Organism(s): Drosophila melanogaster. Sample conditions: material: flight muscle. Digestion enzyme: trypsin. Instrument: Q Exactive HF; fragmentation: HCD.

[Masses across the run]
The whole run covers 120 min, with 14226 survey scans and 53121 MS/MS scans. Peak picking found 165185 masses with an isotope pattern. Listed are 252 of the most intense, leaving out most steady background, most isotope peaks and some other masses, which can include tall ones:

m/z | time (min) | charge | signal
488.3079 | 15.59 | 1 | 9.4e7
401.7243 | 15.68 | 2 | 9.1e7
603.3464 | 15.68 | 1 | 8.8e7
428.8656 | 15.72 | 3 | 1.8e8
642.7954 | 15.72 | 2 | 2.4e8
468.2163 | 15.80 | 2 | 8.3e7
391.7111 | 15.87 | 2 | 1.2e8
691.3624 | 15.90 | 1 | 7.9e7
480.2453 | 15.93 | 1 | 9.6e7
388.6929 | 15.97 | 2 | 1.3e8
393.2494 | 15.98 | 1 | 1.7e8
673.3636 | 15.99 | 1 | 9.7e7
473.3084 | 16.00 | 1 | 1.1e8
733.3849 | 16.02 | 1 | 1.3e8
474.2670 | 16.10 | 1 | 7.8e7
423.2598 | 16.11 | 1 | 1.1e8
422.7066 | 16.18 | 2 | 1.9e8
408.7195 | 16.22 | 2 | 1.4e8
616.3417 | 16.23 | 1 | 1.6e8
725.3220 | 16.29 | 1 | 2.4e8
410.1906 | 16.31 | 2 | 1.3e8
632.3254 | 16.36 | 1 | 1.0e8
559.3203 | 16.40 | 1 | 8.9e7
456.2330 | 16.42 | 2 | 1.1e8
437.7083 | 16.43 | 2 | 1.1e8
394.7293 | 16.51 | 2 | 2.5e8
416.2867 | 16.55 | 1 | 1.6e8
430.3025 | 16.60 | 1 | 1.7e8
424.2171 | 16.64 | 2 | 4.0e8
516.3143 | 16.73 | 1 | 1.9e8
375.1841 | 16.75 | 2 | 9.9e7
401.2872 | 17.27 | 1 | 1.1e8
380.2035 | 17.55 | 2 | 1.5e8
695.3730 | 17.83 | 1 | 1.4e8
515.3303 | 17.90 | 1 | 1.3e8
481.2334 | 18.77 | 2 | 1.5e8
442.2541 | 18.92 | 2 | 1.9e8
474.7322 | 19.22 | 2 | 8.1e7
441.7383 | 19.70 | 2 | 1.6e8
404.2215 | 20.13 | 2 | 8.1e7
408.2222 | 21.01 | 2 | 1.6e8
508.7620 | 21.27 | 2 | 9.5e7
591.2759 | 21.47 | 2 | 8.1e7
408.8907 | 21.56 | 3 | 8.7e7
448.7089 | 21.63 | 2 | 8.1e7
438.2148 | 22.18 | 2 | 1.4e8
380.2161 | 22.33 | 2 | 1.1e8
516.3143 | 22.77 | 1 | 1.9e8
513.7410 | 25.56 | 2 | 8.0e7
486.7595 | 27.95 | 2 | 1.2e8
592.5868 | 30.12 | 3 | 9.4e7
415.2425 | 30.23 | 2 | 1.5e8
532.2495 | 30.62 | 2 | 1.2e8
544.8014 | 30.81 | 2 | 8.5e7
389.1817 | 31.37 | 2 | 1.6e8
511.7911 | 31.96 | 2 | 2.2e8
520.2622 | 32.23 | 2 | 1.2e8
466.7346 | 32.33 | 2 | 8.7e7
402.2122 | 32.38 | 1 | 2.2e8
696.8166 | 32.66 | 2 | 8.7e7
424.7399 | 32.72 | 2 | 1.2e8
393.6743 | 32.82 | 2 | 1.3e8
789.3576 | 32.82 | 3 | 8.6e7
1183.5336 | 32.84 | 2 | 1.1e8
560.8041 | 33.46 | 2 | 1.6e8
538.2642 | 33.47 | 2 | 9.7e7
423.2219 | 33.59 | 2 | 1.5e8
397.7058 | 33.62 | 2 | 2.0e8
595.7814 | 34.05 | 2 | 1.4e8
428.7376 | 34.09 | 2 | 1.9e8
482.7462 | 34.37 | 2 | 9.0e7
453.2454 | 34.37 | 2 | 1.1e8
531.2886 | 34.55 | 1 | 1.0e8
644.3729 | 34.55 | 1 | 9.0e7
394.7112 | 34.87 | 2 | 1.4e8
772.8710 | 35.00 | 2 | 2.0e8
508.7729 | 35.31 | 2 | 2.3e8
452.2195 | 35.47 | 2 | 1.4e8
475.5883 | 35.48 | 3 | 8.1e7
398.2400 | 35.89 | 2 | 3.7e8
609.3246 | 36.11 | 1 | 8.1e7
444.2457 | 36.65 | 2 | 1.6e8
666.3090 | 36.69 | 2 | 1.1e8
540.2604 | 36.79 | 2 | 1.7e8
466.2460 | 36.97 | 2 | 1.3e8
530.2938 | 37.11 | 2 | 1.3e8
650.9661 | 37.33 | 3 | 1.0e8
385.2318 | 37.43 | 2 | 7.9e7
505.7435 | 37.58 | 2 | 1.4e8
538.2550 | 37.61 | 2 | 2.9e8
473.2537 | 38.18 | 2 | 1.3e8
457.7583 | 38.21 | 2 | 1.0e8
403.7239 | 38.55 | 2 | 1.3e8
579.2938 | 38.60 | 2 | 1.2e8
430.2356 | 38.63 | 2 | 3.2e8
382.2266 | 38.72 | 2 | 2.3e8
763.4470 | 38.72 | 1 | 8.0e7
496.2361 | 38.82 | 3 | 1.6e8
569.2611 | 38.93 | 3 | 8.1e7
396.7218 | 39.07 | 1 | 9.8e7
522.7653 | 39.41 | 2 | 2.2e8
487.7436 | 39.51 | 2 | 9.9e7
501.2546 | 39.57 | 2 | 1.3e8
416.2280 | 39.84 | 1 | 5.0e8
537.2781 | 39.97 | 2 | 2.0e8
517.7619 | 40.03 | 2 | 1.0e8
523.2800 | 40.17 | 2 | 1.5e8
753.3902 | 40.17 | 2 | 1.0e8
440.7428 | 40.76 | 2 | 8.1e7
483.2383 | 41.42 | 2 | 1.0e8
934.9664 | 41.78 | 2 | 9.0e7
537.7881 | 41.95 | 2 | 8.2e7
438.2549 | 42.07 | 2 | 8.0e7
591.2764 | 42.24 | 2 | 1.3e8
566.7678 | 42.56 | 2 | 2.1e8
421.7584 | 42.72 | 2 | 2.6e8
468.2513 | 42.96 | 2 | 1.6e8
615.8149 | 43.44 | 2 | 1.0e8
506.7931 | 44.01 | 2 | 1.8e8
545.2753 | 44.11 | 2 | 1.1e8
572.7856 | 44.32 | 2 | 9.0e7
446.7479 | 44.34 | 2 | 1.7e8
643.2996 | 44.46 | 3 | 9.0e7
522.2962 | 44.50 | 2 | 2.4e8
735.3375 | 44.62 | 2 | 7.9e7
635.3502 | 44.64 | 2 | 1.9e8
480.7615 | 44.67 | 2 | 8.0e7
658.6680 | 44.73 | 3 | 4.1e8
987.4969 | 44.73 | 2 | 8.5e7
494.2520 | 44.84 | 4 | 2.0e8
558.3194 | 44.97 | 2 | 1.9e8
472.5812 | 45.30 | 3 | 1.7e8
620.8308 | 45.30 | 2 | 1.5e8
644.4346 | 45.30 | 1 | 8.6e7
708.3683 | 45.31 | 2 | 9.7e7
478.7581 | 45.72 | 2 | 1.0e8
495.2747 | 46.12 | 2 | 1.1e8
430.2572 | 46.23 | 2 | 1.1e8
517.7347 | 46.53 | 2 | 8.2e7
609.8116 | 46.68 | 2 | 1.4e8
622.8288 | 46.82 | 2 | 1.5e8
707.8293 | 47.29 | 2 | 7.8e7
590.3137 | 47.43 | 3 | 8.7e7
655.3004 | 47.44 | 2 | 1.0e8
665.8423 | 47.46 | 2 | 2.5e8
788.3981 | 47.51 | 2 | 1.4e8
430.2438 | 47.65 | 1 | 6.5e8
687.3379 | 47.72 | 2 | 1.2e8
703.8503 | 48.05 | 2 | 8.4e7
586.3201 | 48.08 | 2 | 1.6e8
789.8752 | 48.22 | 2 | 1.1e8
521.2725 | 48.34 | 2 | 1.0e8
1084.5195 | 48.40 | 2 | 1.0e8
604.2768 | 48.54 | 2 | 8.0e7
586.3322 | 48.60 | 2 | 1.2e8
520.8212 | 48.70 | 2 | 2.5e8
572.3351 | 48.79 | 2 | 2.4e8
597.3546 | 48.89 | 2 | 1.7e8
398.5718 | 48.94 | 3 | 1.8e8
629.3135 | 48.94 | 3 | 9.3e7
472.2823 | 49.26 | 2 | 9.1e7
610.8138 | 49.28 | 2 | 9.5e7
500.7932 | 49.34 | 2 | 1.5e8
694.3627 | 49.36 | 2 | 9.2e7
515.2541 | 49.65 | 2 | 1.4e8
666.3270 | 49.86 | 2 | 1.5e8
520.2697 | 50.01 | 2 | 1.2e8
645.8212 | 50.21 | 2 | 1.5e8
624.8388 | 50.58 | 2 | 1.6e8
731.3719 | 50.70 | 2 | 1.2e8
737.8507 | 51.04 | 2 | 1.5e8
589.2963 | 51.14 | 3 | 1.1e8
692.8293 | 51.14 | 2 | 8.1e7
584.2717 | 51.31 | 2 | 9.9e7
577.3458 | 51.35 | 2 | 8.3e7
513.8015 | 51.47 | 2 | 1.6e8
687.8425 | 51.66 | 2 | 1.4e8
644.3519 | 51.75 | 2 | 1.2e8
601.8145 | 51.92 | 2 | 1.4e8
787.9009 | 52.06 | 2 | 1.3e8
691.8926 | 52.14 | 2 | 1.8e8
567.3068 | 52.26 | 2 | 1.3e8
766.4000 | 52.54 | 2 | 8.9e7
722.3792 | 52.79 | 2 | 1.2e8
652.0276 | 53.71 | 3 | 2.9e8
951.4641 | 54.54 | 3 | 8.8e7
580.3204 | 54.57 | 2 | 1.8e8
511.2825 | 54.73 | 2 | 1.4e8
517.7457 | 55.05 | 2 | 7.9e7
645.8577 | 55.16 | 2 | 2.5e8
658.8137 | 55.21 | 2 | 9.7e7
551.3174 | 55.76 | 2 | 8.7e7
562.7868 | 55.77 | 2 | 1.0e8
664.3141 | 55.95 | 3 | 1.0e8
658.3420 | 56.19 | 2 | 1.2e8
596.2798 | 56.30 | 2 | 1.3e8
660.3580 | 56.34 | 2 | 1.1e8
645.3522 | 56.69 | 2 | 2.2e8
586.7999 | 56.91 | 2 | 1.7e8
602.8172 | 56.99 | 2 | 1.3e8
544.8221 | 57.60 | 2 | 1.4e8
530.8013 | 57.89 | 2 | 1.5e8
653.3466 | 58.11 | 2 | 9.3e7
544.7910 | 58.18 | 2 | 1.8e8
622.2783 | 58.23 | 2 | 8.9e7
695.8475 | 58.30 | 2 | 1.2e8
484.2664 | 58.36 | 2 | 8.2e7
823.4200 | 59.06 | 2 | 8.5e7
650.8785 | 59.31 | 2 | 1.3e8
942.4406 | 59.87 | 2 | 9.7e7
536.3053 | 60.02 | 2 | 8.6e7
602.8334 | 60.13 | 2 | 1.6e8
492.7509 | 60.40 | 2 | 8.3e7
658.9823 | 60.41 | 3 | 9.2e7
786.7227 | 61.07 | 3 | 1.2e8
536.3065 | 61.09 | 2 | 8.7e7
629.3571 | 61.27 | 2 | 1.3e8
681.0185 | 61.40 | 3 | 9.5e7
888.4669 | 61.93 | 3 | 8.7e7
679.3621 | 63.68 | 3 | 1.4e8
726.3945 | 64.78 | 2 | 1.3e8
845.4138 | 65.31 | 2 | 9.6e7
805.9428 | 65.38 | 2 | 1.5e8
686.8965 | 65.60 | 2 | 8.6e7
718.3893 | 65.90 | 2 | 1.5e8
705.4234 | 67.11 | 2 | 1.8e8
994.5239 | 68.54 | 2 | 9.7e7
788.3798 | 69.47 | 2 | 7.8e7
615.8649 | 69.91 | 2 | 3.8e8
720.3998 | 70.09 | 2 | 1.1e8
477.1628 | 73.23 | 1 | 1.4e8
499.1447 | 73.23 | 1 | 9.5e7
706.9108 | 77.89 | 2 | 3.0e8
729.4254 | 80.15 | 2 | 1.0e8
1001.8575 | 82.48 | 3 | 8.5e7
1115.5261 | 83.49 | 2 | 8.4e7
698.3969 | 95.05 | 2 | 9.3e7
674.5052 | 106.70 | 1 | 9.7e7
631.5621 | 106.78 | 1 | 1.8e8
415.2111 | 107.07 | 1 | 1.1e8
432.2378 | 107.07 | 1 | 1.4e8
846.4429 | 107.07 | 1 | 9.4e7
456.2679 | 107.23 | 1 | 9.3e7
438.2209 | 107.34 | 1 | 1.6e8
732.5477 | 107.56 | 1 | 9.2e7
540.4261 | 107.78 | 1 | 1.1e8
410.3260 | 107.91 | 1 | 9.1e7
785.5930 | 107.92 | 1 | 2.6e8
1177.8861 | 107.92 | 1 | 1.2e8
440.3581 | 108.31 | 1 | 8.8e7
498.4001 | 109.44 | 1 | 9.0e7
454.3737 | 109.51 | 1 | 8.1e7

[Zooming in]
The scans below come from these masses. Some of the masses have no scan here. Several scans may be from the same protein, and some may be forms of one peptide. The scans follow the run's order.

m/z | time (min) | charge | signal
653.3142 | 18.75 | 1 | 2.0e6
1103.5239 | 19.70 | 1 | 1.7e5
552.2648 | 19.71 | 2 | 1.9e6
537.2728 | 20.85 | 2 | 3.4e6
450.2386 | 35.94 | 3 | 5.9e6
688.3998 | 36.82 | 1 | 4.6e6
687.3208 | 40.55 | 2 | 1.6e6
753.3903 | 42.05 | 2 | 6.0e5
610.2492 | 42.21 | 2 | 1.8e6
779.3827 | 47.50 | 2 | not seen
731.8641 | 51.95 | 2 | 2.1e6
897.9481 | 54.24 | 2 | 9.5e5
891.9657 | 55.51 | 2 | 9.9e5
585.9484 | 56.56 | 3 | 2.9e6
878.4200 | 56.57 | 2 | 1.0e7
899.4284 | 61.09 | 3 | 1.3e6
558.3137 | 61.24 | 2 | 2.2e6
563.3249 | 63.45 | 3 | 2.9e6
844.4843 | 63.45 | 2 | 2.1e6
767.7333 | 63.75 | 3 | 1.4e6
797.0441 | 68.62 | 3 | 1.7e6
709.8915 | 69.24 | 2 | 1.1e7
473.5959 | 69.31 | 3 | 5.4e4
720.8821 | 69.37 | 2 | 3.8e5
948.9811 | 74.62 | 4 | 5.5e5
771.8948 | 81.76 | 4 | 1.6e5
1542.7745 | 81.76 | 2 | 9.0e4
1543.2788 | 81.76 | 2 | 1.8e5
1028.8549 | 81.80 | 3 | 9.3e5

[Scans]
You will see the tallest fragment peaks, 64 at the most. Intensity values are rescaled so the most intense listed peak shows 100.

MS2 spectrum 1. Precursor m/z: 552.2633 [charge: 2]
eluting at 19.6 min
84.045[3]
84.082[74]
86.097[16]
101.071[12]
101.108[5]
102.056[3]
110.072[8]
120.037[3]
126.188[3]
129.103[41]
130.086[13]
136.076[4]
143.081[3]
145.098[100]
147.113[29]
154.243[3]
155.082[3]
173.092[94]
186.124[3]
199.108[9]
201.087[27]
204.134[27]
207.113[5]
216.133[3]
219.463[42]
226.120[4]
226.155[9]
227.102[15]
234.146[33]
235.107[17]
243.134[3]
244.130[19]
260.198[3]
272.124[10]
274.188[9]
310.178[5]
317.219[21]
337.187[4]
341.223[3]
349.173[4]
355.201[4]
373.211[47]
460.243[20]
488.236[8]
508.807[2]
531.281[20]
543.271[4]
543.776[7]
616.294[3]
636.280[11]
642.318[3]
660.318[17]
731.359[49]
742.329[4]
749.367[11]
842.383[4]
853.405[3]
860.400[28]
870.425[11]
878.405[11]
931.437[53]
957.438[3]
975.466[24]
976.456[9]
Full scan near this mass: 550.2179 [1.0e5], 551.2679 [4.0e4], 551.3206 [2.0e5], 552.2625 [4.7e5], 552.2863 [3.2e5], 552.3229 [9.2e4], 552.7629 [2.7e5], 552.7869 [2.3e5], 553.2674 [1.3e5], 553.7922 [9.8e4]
Candidates, best first:
  TAAEAEASPEK 99%
Source protein: Small ribosomal subunit protein bS16m (mRpS16, Q9V6Y3)
Assignments:
147.113: y1
373.211: y3
460.243: y4
531.281: y5
660.318: y6
731.359: y7
860.400: y8
931.437: y9
173.092: b2
244.130: b3
129.103: y1-H2O
130.086: y1-NH3
355.201: y3-H2O
642.318: y6-H2O
842.383: y8-H2O
155.082: b2-H2O
226.120: b3-H2O
145.098: a2
216.133: a3
143.081: int(AA)
199.108: int(PE-CO)
201.087: int(AE)
227.102: int(PE)
272.124: int(AAE)
84.045: E-H2O immonium
84.082: K-NH3 immonium
101.108: K immonium
102.056: E immonium

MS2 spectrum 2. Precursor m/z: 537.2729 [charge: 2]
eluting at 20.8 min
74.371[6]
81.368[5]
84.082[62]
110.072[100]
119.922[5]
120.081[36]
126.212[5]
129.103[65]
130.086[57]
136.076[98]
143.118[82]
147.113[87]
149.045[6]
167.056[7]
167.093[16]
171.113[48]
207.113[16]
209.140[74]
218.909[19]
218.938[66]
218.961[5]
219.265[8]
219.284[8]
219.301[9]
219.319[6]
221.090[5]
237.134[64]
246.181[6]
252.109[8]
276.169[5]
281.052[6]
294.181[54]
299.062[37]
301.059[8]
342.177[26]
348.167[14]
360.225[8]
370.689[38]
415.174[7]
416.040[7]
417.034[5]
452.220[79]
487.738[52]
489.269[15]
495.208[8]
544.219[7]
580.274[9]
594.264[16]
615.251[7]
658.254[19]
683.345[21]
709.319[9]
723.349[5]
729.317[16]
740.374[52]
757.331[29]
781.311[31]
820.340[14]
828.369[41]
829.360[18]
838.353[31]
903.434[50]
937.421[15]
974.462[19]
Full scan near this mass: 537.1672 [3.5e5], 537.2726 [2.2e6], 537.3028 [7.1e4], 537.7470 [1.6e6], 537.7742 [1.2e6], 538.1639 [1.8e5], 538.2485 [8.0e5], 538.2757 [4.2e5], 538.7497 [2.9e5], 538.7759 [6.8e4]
Candidates, best first:
  VAYGH[Carbamidomethyl]ENVK 75%
Source protein: Voltage-dependent anion-selective channel (porin, Q94920), if the peptide is right
Assignments:
147.113: y1
246.181: y2
360.225: y3
489.269: y4
683.345: y5
342.177: y5++
740.374: y6
370.689: y6++
903.434: y7
452.220: y7++
974.462: y8
487.738: y8++
171.113: b2
828.369: b7
129.103: y1-H2O
130.086: y1-NH3
723.349: y6-NH3
143.118: a2
252.109: int(GH[Carbamidomethyl])
415.174: int(YGH[Carbamidomethyl])
544.219: int(YGH[Carbamidomethyl]E)
84.082: K-NH3 immonium
110.072: H immonium
136.076: Y immonium

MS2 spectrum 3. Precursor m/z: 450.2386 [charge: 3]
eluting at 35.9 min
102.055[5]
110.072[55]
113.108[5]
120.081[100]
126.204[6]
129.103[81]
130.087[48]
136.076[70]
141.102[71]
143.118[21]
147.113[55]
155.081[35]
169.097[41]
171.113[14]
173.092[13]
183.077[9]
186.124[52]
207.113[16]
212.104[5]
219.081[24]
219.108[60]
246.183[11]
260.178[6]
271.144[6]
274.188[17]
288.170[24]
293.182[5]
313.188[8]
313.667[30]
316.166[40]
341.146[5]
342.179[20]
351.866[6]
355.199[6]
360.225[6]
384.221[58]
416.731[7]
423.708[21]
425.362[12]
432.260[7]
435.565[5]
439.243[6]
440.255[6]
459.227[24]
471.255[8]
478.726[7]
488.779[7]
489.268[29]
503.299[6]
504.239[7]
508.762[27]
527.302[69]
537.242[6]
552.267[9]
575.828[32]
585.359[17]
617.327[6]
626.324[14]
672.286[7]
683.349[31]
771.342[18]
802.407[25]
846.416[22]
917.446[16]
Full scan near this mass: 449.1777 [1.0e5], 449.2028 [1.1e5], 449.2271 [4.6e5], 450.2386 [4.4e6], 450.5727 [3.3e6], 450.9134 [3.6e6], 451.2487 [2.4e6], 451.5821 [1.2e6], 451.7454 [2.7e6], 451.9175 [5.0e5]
Candidates, best first:
  FK[Carbamidomethyl]VAYGHENVK 60%
  [Carbamidomethyl]-FKVAYGHENVK 10%
Source protein: Voltage-dependent anion-selective channel (porin, Q94920), if the peptide is right
Assignments (first sequence):
147.113: y1
246.183: y2
360.225: y3
489.268: y4
626.324: y5
313.667: y5++
683.349: y6
342.179: y6++
846.416: y7
423.708: y7++
917.446: y8
459.227: y8++
508.762: y9++
432.260: b3
503.299: b4
552.267: b9++
129.103: y1-H2O
130.087: y1-NH3
471.255: y4-H2O
316.166: b2-NH3
143.118: int(VA-CO)
171.113: int(VA)
102.055: E immonium
110.072: H immonium
120.081: F immonium
136.076: Y immonium

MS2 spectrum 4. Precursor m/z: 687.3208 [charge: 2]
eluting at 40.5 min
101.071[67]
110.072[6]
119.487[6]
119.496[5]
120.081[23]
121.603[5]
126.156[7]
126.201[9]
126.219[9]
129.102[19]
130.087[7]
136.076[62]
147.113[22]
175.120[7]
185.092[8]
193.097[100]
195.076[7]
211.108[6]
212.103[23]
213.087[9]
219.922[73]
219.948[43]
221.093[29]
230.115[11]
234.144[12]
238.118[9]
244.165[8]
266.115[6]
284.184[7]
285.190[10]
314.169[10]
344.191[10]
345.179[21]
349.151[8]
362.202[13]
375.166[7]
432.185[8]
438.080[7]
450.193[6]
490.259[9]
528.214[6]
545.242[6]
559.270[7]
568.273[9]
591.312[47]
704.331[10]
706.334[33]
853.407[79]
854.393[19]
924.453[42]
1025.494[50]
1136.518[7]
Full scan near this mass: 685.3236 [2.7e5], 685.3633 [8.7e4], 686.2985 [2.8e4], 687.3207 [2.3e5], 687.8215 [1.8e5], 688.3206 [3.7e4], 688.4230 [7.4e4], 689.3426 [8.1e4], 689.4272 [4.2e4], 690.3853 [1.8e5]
Candidates, best first:
  GYQTAFDTQQSK 99%
Source protein: Voltage-dependent anion-selective channel (porin, Q94920)
Assignments:
147.113: y1
234.144: y2
362.202: y3
490.259: y4
591.312: y5
706.334: y6
853.407: y7
924.453: y8
1025.494: y9
221.093: b2
349.151: b3
450.193: b4
129.102: y1-H2O
130.087: y1-NH3
344.191: y3-H2O
345.179: y3-NH3
1136.518: y10-NH3
568.273: y10-H2O++
432.185: b4-H2O
193.097: a2
212.103: int(QT-H2O)
230.115: int(QT)
101.071: Q immonium
120.081: F immonium
136.076: Y immonium

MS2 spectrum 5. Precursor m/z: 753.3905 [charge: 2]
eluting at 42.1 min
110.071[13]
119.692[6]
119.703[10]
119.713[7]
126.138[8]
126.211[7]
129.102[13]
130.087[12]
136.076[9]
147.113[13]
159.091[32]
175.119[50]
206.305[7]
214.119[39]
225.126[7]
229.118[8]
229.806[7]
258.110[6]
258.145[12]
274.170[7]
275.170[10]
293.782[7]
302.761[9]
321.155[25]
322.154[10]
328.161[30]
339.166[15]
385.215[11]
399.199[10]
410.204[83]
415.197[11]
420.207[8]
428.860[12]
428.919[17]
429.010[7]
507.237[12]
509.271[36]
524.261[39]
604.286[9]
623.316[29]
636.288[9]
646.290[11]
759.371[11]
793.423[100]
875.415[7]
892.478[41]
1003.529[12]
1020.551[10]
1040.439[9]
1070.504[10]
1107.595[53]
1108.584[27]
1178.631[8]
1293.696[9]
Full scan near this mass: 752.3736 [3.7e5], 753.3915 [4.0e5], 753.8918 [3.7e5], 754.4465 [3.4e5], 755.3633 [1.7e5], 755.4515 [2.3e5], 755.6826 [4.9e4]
Candidates, best first:
  VNNASQVGLGYQQK 99%
Source protein: Voltage-dependent anion-selective channel (porin, Q94920)
Assignments:
147.113: y1
275.170: y2
623.316: y5
793.423: y7
892.478: y8
1020.551: y9
1107.595: y10
1178.631: y11
214.119: b2
328.161: b3
399.199: b4
129.102: y1-H2O
130.087: y1-NH3
258.145: y2-NH3
1003.529: y9-NH3
136.076: Y immonium

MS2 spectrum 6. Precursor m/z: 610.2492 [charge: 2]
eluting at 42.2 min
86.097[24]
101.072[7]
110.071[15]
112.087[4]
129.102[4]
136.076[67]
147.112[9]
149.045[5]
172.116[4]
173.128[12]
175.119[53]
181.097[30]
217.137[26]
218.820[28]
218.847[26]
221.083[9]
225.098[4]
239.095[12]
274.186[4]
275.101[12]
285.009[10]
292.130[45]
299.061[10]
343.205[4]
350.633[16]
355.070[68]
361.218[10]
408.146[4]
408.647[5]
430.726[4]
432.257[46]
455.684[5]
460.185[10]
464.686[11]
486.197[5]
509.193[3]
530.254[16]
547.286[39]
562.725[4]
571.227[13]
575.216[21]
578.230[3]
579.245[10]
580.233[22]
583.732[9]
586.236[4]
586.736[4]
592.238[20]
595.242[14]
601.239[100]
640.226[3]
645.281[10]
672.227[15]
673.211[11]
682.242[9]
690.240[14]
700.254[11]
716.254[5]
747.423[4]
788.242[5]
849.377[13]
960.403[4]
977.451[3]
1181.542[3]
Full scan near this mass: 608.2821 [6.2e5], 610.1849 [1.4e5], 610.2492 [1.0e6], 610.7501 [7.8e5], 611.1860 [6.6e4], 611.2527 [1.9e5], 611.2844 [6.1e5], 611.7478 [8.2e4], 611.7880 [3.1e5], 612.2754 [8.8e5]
Candidates, best first:
  YQLDDDASVR + a calcium ion in place of two protons (+37.947 Da) (site open) 90%
Source protein: Voltage-dependent anion-selective channel (porin, Q94920)
Assignments:
175.119: y1
274.186: y2
361.218: y3
432.257: y4
547.286: y5
700.254: y6
350.633: y6++
408.146: y7++
464.686: y8++
292.130: b2
673.211: b5
788.242: b6
343.205: y3-H2O
530.254: y5-NH3
682.242: y6-H2O
455.684: y8-H2O++
275.101: b2-NH3
601.239: p-H2O++
86.097: L/I immonium
101.072: Q immonium
112.087: R-NH3 immonium
136.076: Y immonium
408.647: y7++ 13C

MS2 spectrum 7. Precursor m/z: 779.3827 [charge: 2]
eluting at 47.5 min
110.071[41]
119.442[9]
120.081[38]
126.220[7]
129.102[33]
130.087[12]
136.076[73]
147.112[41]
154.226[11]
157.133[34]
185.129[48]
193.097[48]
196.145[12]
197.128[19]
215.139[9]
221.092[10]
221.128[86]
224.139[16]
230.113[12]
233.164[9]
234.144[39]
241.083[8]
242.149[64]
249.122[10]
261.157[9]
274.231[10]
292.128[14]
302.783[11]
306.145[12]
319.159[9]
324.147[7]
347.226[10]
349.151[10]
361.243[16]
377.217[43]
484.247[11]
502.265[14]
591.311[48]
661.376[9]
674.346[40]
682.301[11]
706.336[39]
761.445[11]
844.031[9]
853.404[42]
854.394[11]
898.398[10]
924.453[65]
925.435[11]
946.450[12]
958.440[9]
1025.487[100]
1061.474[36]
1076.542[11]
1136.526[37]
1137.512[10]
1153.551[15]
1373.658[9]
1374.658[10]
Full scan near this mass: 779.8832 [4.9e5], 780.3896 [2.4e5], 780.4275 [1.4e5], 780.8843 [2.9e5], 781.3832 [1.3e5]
Against scan 4, the neutral mass is about 184.12 Da heavier. Recurring here: that scan's y1, y2, y5, y6, y7, y8 and y9.
Candidates, best first:
  LAGYQTAFDTQQSK 99%
Source protein: Voltage-dependent anion-selective channel (porin, Q94920)
Assignments:
147.112: y1
234.144: y2
591.311: y5
706.336: y6
853.404: y7
924.453: y8
1025.487: y9
1153.551: y10
185.129: b2
242.149: b3
129.102: y1-H2O
130.087: y1-NH3
1136.526: y10-NH3
224.139: b3-H2O
157.133: a2
193.097: int(GY-CO)
221.092: int(GY)
230.113: int(QT)
292.128: int(YQ)
349.151: int(GYQ)
120.081: F immonium
136.076: Y immonium

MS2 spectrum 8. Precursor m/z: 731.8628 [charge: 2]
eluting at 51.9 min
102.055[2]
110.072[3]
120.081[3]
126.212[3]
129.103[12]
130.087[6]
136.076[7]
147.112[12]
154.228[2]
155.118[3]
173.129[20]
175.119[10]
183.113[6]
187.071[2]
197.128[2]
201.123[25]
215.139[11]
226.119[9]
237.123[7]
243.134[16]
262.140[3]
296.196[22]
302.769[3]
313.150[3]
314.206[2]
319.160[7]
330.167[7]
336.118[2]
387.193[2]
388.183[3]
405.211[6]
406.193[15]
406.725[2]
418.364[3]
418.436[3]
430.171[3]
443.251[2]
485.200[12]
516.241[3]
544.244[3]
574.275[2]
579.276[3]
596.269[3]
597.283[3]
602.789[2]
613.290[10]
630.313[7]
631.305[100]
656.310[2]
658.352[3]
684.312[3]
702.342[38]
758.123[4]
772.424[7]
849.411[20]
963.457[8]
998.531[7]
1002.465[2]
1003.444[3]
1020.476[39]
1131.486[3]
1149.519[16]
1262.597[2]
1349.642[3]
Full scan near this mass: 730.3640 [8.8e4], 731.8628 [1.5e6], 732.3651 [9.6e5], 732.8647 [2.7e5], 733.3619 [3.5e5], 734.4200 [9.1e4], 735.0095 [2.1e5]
Candidates, best first:
  LSLEGNFAPQSGN[Deamidated]K 99%
Source protein: Voltage-dependent anion-selective channel (porin, Q94920)
Assignments:
147.112: y1
262.140: y2
319.160: y3
406.193: y4
631.305: y6
702.342: y7
849.411: y8
963.457: y9
1020.476: y10
1149.519: y11
1262.597: y12
1349.642: y13
201.123: b2
314.206: b3
443.251: b4
129.103: y1-H2O
130.087: y1-NH3
388.183: y4-H2O
516.241: y5-H2O
613.290: y6-H2O
1002.465: y10-H2O
1003.444: y10-NH3
183.113: b2-H2O
296.196: b3-H2O
597.283: b6-NH3
173.129: a2
187.071: int(EG)
215.139: int(LE-CO)
226.119: int(PQ)
243.134: int(LE)
313.150: int(PQS)
330.167: int(SLE)
485.200: int(PQSGN[Deamidated])
102.055: E immonium
120.081: F immonium

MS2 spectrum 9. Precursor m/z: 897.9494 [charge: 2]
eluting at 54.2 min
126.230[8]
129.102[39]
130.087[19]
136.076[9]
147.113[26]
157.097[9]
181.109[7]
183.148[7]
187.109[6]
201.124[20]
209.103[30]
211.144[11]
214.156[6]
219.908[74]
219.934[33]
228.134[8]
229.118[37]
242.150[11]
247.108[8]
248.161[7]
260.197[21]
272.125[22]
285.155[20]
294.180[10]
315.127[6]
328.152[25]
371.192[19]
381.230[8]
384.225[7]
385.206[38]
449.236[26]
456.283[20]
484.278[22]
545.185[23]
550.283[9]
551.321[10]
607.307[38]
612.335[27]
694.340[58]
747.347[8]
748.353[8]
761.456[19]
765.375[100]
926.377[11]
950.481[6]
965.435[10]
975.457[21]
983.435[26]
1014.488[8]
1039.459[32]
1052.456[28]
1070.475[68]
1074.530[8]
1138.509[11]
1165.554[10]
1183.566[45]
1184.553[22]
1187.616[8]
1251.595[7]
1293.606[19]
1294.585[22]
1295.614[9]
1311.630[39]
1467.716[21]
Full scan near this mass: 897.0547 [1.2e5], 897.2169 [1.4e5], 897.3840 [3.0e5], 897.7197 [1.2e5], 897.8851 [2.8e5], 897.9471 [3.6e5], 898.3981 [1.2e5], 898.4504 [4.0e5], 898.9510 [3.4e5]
Candidates, best first:
  LDVGVQLSW[Dioxidation]ASGTSNTK 90%
Source protein: Voltage-dependent anion-selective channel (porin, Q94920)
Assignments:
147.113: y1
248.161: y2
449.236: y4
550.283: y5
607.307: y6
694.340: y7
765.375: y8
983.435: y9
1070.475: y10
1183.566: y11
1311.630: y12
1467.716: y14
229.118: b2
385.206: b4
484.278: b5
612.335: b6
129.102: y1-H2O
130.087: y1-NH3
748.353: y8-NH3
965.435: y9-H2O
1052.456: y10-H2O
1165.554: y11-H2O
1293.606: y12-H2O
1294.585: y12-NH3
201.124: a2
456.283: a5
157.097: int(VG)
214.156: int(QL-CO)
228.134: int(VQ)
242.150: int(QL)
272.125: int(DVG)
285.155: int(GVQ)
371.192: int(DVGV)
384.225: int(VGVQ)

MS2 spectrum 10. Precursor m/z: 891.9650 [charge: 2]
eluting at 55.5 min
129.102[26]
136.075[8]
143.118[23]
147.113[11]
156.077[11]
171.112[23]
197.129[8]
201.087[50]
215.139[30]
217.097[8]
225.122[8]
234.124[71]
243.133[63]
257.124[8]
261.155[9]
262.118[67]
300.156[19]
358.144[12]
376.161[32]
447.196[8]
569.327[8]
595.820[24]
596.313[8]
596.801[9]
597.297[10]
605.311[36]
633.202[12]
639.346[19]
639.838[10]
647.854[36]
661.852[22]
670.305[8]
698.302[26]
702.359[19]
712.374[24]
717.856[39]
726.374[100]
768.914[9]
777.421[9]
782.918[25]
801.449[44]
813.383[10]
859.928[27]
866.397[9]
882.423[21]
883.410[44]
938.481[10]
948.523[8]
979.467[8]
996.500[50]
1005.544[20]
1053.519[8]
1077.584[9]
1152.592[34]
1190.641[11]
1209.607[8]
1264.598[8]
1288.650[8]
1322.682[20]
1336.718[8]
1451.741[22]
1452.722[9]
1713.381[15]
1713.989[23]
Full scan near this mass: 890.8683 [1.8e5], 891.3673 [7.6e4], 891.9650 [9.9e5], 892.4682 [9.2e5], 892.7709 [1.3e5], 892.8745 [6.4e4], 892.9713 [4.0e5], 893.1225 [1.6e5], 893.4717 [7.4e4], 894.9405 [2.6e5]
Candidates, best first:
  NFNAGGHK[Carbamidomethyl]IGVGLELEA 75%
Source protein: Voltage-dependent anion-selective channel (porin, Q94920), if the peptide is right
Assignments:
1336.718: y13
262.118: b2
376.161: b3
447.196: b4
698.302: b7
883.410: b8
996.500: b9
1053.519: b10
1152.592: b11
1209.607: b12
605.311: b12++
1322.682: b13
661.852: b13++
1451.741: b14
726.374: b14++
782.918: b15++
201.087: y2-H2O
358.144: b3-H2O
866.397: b8-NH3
979.467: b9-NH3
596.313: b12-H2O++
596.801: b12-NH3++
717.856: b14-NH3++
234.124: a2
670.305: a7
143.118: int(IG-CO)
171.112: int(IG)
215.139: int(LE-CO)
225.122: int(LE-H2O)
243.133: int(LE)
300.156: int(GLE)

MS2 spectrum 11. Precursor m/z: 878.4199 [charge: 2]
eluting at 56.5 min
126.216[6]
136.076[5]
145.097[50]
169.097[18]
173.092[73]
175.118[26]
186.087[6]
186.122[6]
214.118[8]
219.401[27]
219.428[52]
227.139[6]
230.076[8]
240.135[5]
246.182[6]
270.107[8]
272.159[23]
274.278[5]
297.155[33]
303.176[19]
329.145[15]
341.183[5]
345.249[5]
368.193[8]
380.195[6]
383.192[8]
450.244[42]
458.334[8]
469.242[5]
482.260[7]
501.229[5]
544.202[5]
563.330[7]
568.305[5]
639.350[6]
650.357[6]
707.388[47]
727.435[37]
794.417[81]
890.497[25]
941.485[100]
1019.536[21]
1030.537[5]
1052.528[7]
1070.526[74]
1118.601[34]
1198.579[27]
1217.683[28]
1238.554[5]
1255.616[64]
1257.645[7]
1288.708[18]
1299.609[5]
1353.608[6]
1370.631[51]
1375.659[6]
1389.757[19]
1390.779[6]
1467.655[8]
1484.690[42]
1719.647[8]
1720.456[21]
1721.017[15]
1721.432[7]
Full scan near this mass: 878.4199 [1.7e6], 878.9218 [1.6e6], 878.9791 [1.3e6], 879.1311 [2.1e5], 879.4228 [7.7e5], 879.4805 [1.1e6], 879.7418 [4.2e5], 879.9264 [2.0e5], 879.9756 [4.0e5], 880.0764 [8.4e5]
Candidates, best first:
  TAVNDGQEFSGSIFQR 99%
Source protein: Voltage-dependent anion-selective channel (porin, Q94920)
Assignments:
175.118: y1
303.176: y2
450.244: y3
563.330: y4
650.357: y5
707.388: y6
794.417: y7
941.485: y8
1070.526: y9
1198.579: y10
1255.616: y11
1370.631: y12
1484.690: y13
173.092: b2
272.159: b3
501.229: b5
1052.528: y9-H2O
1353.608: y12-NH3
1467.655: y13-NH3
368.193: b4-H2O
145.097: a2
186.087: int(GQ)
186.122: int(VN-CO)
214.118: int(VN)
230.076: int(ND)
329.145: int(VND)

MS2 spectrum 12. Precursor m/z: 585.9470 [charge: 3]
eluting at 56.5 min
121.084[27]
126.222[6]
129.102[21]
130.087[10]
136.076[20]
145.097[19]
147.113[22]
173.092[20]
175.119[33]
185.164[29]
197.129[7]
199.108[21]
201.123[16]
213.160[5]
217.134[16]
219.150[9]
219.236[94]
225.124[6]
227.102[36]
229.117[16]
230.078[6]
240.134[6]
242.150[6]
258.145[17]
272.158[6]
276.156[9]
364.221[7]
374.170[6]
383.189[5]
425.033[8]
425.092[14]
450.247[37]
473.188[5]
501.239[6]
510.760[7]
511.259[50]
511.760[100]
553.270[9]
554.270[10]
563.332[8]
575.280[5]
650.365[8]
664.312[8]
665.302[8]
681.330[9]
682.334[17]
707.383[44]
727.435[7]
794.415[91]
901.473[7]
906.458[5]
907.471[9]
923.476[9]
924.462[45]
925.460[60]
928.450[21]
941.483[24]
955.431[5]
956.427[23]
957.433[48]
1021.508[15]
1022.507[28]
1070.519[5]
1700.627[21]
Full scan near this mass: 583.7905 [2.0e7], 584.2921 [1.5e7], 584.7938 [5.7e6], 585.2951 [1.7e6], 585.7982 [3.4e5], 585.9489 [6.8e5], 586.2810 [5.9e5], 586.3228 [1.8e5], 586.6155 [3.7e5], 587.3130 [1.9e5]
Same neutral mass as scan 11, at another charge and at about the same time. Recurring here: that scan's y1, y3, y4, y5, y6, y7, y8 and y9.
Candidates, best first:
  TAVNDGQEFSGSIFQR 99%
Source protein: Voltage-dependent anion-selective channel (porin, Q94920)
Assignments:
175.119: y1
450.247: y3
563.332: y4
650.365: y5
707.383: y6
794.415: y7
941.483: y8
1070.519: y9
173.092: b2
272.158: b3
501.239: b5
923.476: y8-H2O
924.462: y8-NH3
145.097: a2
240.134: int(GSI-H2O)
258.145: int(GSI)

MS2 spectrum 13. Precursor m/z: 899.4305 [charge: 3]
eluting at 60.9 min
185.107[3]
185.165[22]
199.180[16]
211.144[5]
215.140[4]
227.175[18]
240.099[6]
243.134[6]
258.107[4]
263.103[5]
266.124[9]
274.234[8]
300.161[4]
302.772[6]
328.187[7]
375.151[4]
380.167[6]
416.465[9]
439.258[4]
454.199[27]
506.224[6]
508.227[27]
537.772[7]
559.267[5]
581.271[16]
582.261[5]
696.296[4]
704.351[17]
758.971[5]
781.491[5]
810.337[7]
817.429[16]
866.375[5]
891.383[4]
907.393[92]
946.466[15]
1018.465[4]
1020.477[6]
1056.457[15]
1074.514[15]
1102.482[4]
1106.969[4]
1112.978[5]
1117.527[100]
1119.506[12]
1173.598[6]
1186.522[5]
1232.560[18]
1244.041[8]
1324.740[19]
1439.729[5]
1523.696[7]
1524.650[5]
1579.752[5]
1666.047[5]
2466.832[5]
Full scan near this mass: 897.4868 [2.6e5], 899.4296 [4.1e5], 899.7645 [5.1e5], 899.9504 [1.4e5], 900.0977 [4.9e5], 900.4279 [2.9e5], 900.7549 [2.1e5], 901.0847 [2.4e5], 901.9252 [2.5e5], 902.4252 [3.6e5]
Candidates, best first:
  NQHQPVIEQVGSFDPLPNDYNER 99%
Source protein: Small ribosomal subunit protein bS16m (mRpS16, Q9V6Y3)
Assignments:
581.271: y4
696.296: y5
810.337: y6
907.393: y7
454.199: y7++
1020.477: y8
1117.527: y9
559.267: y9++
1232.560: y10
1523.696: y13
380.167: b3
508.227: b4
704.351: b6
817.429: b7
946.466: b8
537.772: b9++
1173.598: b10
1579.752: b14
211.144: int(PL)
215.140: int(IE-CO)
240.099: int(EQ-H2O)
243.134: int(IE)
258.107: int(EQ)
263.103: int(FD)
266.124: int(QH)
439.258: int(PVIE)

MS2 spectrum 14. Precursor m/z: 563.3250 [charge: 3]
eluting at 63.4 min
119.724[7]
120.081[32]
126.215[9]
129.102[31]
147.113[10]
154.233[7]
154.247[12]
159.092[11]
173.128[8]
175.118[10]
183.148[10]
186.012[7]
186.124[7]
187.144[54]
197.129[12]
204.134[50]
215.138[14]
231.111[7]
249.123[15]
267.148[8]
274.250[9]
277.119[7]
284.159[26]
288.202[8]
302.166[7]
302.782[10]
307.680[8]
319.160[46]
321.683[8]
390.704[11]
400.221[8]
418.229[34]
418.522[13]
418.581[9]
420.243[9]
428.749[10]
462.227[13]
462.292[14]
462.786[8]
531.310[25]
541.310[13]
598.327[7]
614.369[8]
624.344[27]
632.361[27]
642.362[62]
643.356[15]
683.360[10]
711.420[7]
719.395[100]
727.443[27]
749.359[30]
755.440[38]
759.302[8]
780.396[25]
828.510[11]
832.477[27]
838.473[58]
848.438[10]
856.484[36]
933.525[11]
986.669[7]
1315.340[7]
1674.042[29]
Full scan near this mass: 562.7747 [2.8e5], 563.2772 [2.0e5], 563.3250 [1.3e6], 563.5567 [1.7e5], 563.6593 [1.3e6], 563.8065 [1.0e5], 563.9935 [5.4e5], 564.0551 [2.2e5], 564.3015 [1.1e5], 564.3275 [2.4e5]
Candidates, best first:
  LRDGVTLTLSTLVDGK 99%
Source protein: Voltage-dependent anion-selective channel (porin, Q94920)
Assignments:
147.113: y1
204.134: y2
319.160: y3
418.229: y4
531.310: y5
632.361: y6
719.395: y7
832.477: y8
933.525: y9
541.310: b5
642.362: b6
321.683: b6++
755.440: b7
856.484: b8
428.749: b8++
129.102: y1-H2O
186.124: y2-H2O
400.221: y4-H2O
307.680: y6-H2O++
624.344: b6-H2O
838.473: b8-H2O
727.443: a7
187.144: int(TL-CO)
197.129: int(TL-H2O)
215.138: int(TL)

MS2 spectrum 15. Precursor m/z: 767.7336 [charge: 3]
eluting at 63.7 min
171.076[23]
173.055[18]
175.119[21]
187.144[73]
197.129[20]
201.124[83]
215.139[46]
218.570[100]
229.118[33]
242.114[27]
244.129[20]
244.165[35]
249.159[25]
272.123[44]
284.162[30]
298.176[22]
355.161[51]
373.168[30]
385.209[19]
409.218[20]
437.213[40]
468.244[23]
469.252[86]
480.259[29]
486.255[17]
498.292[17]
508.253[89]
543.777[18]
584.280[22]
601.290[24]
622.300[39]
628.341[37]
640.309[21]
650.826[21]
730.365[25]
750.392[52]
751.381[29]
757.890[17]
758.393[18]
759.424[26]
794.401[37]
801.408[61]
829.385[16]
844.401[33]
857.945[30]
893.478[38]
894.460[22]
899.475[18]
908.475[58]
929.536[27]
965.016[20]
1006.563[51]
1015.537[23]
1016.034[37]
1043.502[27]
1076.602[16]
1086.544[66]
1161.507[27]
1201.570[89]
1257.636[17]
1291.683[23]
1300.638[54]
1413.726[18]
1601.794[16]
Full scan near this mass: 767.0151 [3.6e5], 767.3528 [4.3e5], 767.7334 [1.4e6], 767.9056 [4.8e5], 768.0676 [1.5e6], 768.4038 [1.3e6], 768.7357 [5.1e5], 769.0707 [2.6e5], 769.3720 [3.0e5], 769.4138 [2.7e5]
Candidates, best first:
  DGVTLTLSTLVDGK[Carbamidomethyl]NFNAGGHK 75%
Source protein: Voltage-dependent anion-selective channel (porin, Q94920), if the peptide is right
Assignments:
469.252: y5
730.365: y7
844.401: y8
1086.544: y10
543.777: y10++
1201.570: y11
601.290: y11++
1300.638: y12
650.826: y12++
1413.726: y13
757.890: y14++
1601.794: y15
801.408: y15++
857.945: y16++
908.475: y17++
965.016: y18++
1015.537: y19++
173.055: b2
272.123: b3
373.168: b4
486.255: b5
899.475: y17-H2O++
355.161: b4-H2O
468.244: b5-H2O
244.129: a3
385.209: int(LVDG)
758.393: y14++ 13C
1016.034: y19++ 13C

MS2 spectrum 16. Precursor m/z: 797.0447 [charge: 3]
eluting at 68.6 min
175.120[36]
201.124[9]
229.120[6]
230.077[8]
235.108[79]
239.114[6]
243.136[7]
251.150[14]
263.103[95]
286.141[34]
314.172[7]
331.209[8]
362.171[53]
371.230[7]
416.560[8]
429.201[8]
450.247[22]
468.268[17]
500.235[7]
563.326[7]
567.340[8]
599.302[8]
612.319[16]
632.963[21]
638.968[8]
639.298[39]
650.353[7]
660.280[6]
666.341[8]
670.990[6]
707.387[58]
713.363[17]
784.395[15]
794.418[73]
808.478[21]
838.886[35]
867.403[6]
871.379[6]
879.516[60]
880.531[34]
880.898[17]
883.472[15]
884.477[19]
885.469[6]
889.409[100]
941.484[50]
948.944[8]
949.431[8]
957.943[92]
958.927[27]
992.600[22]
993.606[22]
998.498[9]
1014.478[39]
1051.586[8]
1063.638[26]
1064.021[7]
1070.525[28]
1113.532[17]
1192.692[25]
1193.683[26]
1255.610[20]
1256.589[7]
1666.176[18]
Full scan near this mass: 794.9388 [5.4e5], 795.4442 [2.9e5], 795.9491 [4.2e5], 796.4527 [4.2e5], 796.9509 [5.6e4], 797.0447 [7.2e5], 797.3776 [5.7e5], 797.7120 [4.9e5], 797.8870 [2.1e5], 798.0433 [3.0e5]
Compared with scan 11, this peptide measures about 633.29 Da heavier. Recurring here: scan 11's y3, y4, y5, y6, y7, y8, y9 and y11.
Candidates, best first:
  DFVLHTAVNDGQEFSGSIFQR and a sodium ion in place of a proton (+21.982 Da), position not fixed by the fragments 90%
Source protein: Voltage-dependent anion-selective channel (porin, Q94920)
Assignments:
175.120: y1
450.247: y3
563.326: y4
650.353: y5
707.387: y6
794.418: y7
941.484: y8
1070.525: y9
1255.610: y11
838.886: y15++
889.409: y16++
957.943: y17++
1014.478: y18++
1064.021: y19++
263.103: b2
362.171: b3
612.319: b5
713.363: b6
784.395: b7
883.472: b8
880.898: y16-NH3++
948.944: y17-H2O++
949.431: y17-NH3++
235.108: a2
201.124: int(SI)
239.114: int(HT)
251.150: int(LH)

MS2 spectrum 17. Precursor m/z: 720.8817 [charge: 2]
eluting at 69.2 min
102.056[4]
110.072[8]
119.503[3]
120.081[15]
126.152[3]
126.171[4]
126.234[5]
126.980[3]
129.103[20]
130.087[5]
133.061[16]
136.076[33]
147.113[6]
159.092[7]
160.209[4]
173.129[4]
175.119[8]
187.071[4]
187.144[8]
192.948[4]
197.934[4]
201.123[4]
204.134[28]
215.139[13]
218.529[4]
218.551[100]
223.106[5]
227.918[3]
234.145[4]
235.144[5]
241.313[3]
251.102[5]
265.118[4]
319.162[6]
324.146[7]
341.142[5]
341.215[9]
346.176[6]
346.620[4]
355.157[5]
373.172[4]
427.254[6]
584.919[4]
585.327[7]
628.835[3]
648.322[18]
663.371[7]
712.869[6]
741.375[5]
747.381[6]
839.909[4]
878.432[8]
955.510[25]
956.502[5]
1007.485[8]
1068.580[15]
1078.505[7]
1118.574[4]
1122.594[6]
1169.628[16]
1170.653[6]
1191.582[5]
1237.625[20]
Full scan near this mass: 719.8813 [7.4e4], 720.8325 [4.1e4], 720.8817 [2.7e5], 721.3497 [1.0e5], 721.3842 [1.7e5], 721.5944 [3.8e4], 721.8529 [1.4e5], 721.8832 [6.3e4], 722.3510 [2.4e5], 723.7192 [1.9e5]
Candidates, best first:
  DGVTLTLSTLVDGK + a sodium ion in place of a proton (+21.982 Da) (site open) 90%
Source protein: Voltage-dependent anion-selective channel (porin, Q94920)
Assignments:
147.113: y1
204.134: y2
341.142: y3
741.375: y7
955.510: y9
1068.580: y10
1169.628: y11
585.327: y11++
663.371: y13++
373.172: b4
1237.625: b12
129.103: y1-H2O
130.087: y1-NH3
355.157: b4-H2O

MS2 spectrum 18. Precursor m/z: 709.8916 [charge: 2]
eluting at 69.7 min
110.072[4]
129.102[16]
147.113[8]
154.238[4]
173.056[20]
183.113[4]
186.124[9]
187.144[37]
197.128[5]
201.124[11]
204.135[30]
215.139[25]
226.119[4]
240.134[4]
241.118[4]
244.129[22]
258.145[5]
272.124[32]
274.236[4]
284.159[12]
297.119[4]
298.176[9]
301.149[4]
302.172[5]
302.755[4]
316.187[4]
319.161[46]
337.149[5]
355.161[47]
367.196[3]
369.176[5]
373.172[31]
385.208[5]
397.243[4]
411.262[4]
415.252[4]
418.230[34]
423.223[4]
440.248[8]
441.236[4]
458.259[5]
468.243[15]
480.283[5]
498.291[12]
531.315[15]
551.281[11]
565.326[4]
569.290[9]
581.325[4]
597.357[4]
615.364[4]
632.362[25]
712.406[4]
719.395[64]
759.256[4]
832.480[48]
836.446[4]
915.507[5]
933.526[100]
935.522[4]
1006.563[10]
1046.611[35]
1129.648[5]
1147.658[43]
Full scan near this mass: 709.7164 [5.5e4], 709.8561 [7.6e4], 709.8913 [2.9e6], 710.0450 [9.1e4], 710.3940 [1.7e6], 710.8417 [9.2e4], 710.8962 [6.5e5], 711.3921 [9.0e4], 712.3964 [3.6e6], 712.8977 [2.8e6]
Relative to scan 17, this peptide measures about 21.98 Da lighter. Recurring here: that scan's b4, y1 and y2. Shifted by that mass: scan 17's y3 to 319.161, y7 to 719.395, y9 to 933.526, y10 to 1046.611, y11 to 1147.658.
Candidates, best first:
  DGVTLTLSTLVDGK 99%
Source protein: Voltage-dependent anion-selective channel (porin, Q94920)
Assignments:
147.113: y1
204.135: y2
319.161: y3
418.230: y4
531.315: y5
632.362: y6
719.395: y7
832.480: y8
933.526: y9
1046.611: y10
1147.658: y11
173.056: b2
272.124: b3
373.172: b4
129.102: y1-H2O
186.124: y2-H2O
301.149: y3-H2O
915.507: y9-H2O
458.259: y9-H2O++
1129.648: y11-H2O
565.326: y11-H2O++
355.161: b4-H2O
468.243: b5-H2O
569.290: b6-H2O
244.129: a3
183.113: int(VT-H2O)
187.144: int(TL-CO)
197.128: int(TL-H2O)
201.124: int(VT)
215.139: int(TL)
240.134: int(GVT-H2O)
258.145: int(GVT)
284.159: int(TLS-H2O)
298.176: int(TLT-H2O)
302.172: int(TLS)
316.187: int(TLT)
385.208: int(LVDG)

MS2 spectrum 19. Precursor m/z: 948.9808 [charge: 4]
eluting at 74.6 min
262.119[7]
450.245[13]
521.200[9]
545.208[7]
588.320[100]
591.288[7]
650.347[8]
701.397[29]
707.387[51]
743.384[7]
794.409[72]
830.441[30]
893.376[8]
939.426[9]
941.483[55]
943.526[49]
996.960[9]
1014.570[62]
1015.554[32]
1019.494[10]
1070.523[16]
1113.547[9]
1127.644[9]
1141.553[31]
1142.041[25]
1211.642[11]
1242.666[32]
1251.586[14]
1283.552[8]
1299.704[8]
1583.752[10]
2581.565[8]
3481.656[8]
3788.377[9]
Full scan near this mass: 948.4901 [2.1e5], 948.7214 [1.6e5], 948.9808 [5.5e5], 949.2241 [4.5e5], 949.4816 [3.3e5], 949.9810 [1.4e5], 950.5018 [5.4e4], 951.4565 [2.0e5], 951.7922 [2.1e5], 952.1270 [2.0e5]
Candidates, best first:
  LTTNNFALGYTTKDFVLHTAVNDGQEFSGSIFQR at M+1 55%
Source protein: Voltage-dependent anion-selective channel (porin, Q94920), if the peptide is right
Assignments:
450.245: y3
707.387: y6
794.409: y7
941.483: y8
1070.523: y9
1583.752: y14
1211.642: b22++
591.288: y10-NH3++

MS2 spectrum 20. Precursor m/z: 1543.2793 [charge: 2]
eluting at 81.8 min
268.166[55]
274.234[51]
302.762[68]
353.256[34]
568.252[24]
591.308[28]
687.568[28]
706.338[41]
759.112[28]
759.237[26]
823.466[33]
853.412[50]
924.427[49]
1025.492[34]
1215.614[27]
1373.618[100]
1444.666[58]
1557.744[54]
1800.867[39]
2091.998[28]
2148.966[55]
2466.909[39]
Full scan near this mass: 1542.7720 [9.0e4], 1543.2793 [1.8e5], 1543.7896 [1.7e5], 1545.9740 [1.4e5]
Candidates, best first:
  GPLINASAVLGYQGWLAGYQTAFDTQQSK at M+1 90%
Source protein: Voltage-dependent anion-selective channel (porin, Q94920)
Assignments:
591.308: y5
706.338: y6
853.412: y7
924.427: y8
1025.492: y9
1373.618: y12
1444.666: y13
1557.744: y14
1800.867: y16
2091.998: y18
2148.966: y19
268.166: b3
823.466: b9

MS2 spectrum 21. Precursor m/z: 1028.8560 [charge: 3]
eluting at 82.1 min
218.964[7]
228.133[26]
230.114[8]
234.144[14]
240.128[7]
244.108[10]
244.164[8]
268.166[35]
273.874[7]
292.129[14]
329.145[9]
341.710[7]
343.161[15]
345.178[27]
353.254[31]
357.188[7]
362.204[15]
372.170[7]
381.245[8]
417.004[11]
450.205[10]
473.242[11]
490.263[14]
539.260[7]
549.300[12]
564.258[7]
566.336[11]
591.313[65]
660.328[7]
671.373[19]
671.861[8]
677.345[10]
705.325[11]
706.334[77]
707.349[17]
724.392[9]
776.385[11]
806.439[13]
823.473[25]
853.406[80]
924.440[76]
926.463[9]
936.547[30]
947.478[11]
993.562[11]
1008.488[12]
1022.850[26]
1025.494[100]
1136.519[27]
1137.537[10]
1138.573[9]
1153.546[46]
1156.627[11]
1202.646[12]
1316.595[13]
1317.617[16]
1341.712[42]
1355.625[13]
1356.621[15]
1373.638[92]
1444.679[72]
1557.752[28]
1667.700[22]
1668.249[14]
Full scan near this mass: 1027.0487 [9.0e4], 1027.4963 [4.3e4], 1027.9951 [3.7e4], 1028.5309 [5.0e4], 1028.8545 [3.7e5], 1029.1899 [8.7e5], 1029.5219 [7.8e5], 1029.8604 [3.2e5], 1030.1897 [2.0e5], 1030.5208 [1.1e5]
Against scan 7, this peptide measures about 1526.80 Da heavier. The peaks in common include that scan's y2, y5, y6, y7, y8, y9 and y10.
Candidates, best first:
  GPLINASAVLGYQGWLAGYQTAFDTQQSK 99%
Source protein: Voltage-dependent anion-selective channel (porin, Q94920)
Assignments:
234.144: y2
362.204: y3
490.263: y4
591.313: y5
706.334: y6
853.406: y7
924.440: y8
1025.494: y9
1153.546: y10
1316.595: y11
1373.638: y12
1444.679: y13
1557.752: y14
268.166: b3
381.245: b4
566.336: b6
724.392: b8
823.473: b9
936.547: b10
993.562: b11
1156.627: b12
1341.712: b14
345.178: y3-NH3
473.242: y4-NH3
1136.519: y10-NH3
1355.625: y12-H2O
1356.621: y12-NH3
549.300: b6-NH3
806.439: b9-NH3
353.254: a4
1022.850: p-H2O+++
228.133: int(IN)
230.114: int(QT)
244.108: int(GW)
292.129: int(YQ)

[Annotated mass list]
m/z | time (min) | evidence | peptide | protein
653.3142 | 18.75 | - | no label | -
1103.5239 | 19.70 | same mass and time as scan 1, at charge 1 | TAAEAEASPEK | mRpS16
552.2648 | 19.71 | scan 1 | TAAEAEASPEK | mRpS16
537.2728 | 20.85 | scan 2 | VAYGH[Carbamidomethyl]ENVK (uncertain) | porin, if the peptide is right
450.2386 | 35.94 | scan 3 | FK[Carbamidomethyl]VAYGHENVK (uncertain) | porin, if the peptide is right
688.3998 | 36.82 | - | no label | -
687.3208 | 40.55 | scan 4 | GYQTAFDTQQSK | porin
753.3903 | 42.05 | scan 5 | VNNASQVGLGYQQK | porin
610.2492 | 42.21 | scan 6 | YQLDDDASVR + a calcium ion in place of two protons (+37.947 Da) (site open) | porin
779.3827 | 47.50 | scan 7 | LAGYQTAFDTQQSK | porin
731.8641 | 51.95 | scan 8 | LSLEGNFAPQSGN[Deamidated]K | porin
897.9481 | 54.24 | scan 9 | LDVGVQLSW[Dioxidation]ASGTSNTK | porin
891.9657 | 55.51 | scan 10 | NFNAGGHK[Carbamidomethyl]IGVGLELEA (uncertain) | porin, if the peptide is right
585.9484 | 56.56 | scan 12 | TAVNDGQEFSGSIFQR | porin
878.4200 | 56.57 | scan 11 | TAVNDGQEFSGSIFQR | porin
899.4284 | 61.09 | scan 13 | NQHQPVIEQVGSFDPLPNDYNER | mRpS16
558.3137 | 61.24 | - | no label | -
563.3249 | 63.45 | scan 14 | LRDGVTLTLSTLVDGK | porin
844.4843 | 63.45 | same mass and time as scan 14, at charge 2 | LRDGVTLTLSTLVDGK | porin
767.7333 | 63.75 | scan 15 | DGVTLTLSTLVDGK[Carbamidomethyl]NFNAGGHK (uncertain) | porin, if the peptide is right
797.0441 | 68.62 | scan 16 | DFVLHTAVNDGQEFSGSIFQR, carrying a sodium ion in place of a proton (+21.982 Da) at an undetermined site | porin
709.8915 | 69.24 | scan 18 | DGVTLTLSTLVDGK | porin
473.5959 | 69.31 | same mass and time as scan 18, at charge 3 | DGVTLTLSTLVDGK | porin
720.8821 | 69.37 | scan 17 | DGVTLTLSTLVDGK with a sodium ion in place of a proton (+21.982 Da); the site is not settled | porin
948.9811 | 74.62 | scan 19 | LTTNNFALGYTTKDFVLHTAVNDGQEFSGSIFQR at M+1 (uncertain) | porin, if the peptide is right
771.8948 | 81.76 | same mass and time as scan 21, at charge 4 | GPLINASAVLGYQGWLAGYQTAFDTQQSK | porin
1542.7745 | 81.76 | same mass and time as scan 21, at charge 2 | GPLINASAVLGYQGWLAGYQTAFDTQQSK | porin
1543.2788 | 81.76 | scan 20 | GPLINASAVLGYQGWLAGYQTAFDTQQSK at M+1 | porin
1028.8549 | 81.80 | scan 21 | GPLINASAVLGYQGWLAGYQTAFDTQQSK | porin

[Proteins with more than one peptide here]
- Scans 1 and 13: 2 peptides of Small ribosomal subunit protein bS16m (mRpS16, Q9V6Y3). These scans cover residues 43-65 and 114-124 of its 129 residues.
- Scans 4, 5, 6, 7, 8, 9, 11, 12, 14, 16, 17, 18, 20 and 21: 11 peptides of Voltage-dependent anion-selective channel (porin, Q94920). These scans cover residues 96-109, 134-162, 176-196, 201-217, 224-233 and 236-265 of its 282 residues. Scans 2, 3, 10, 15 and 19 may belong here too.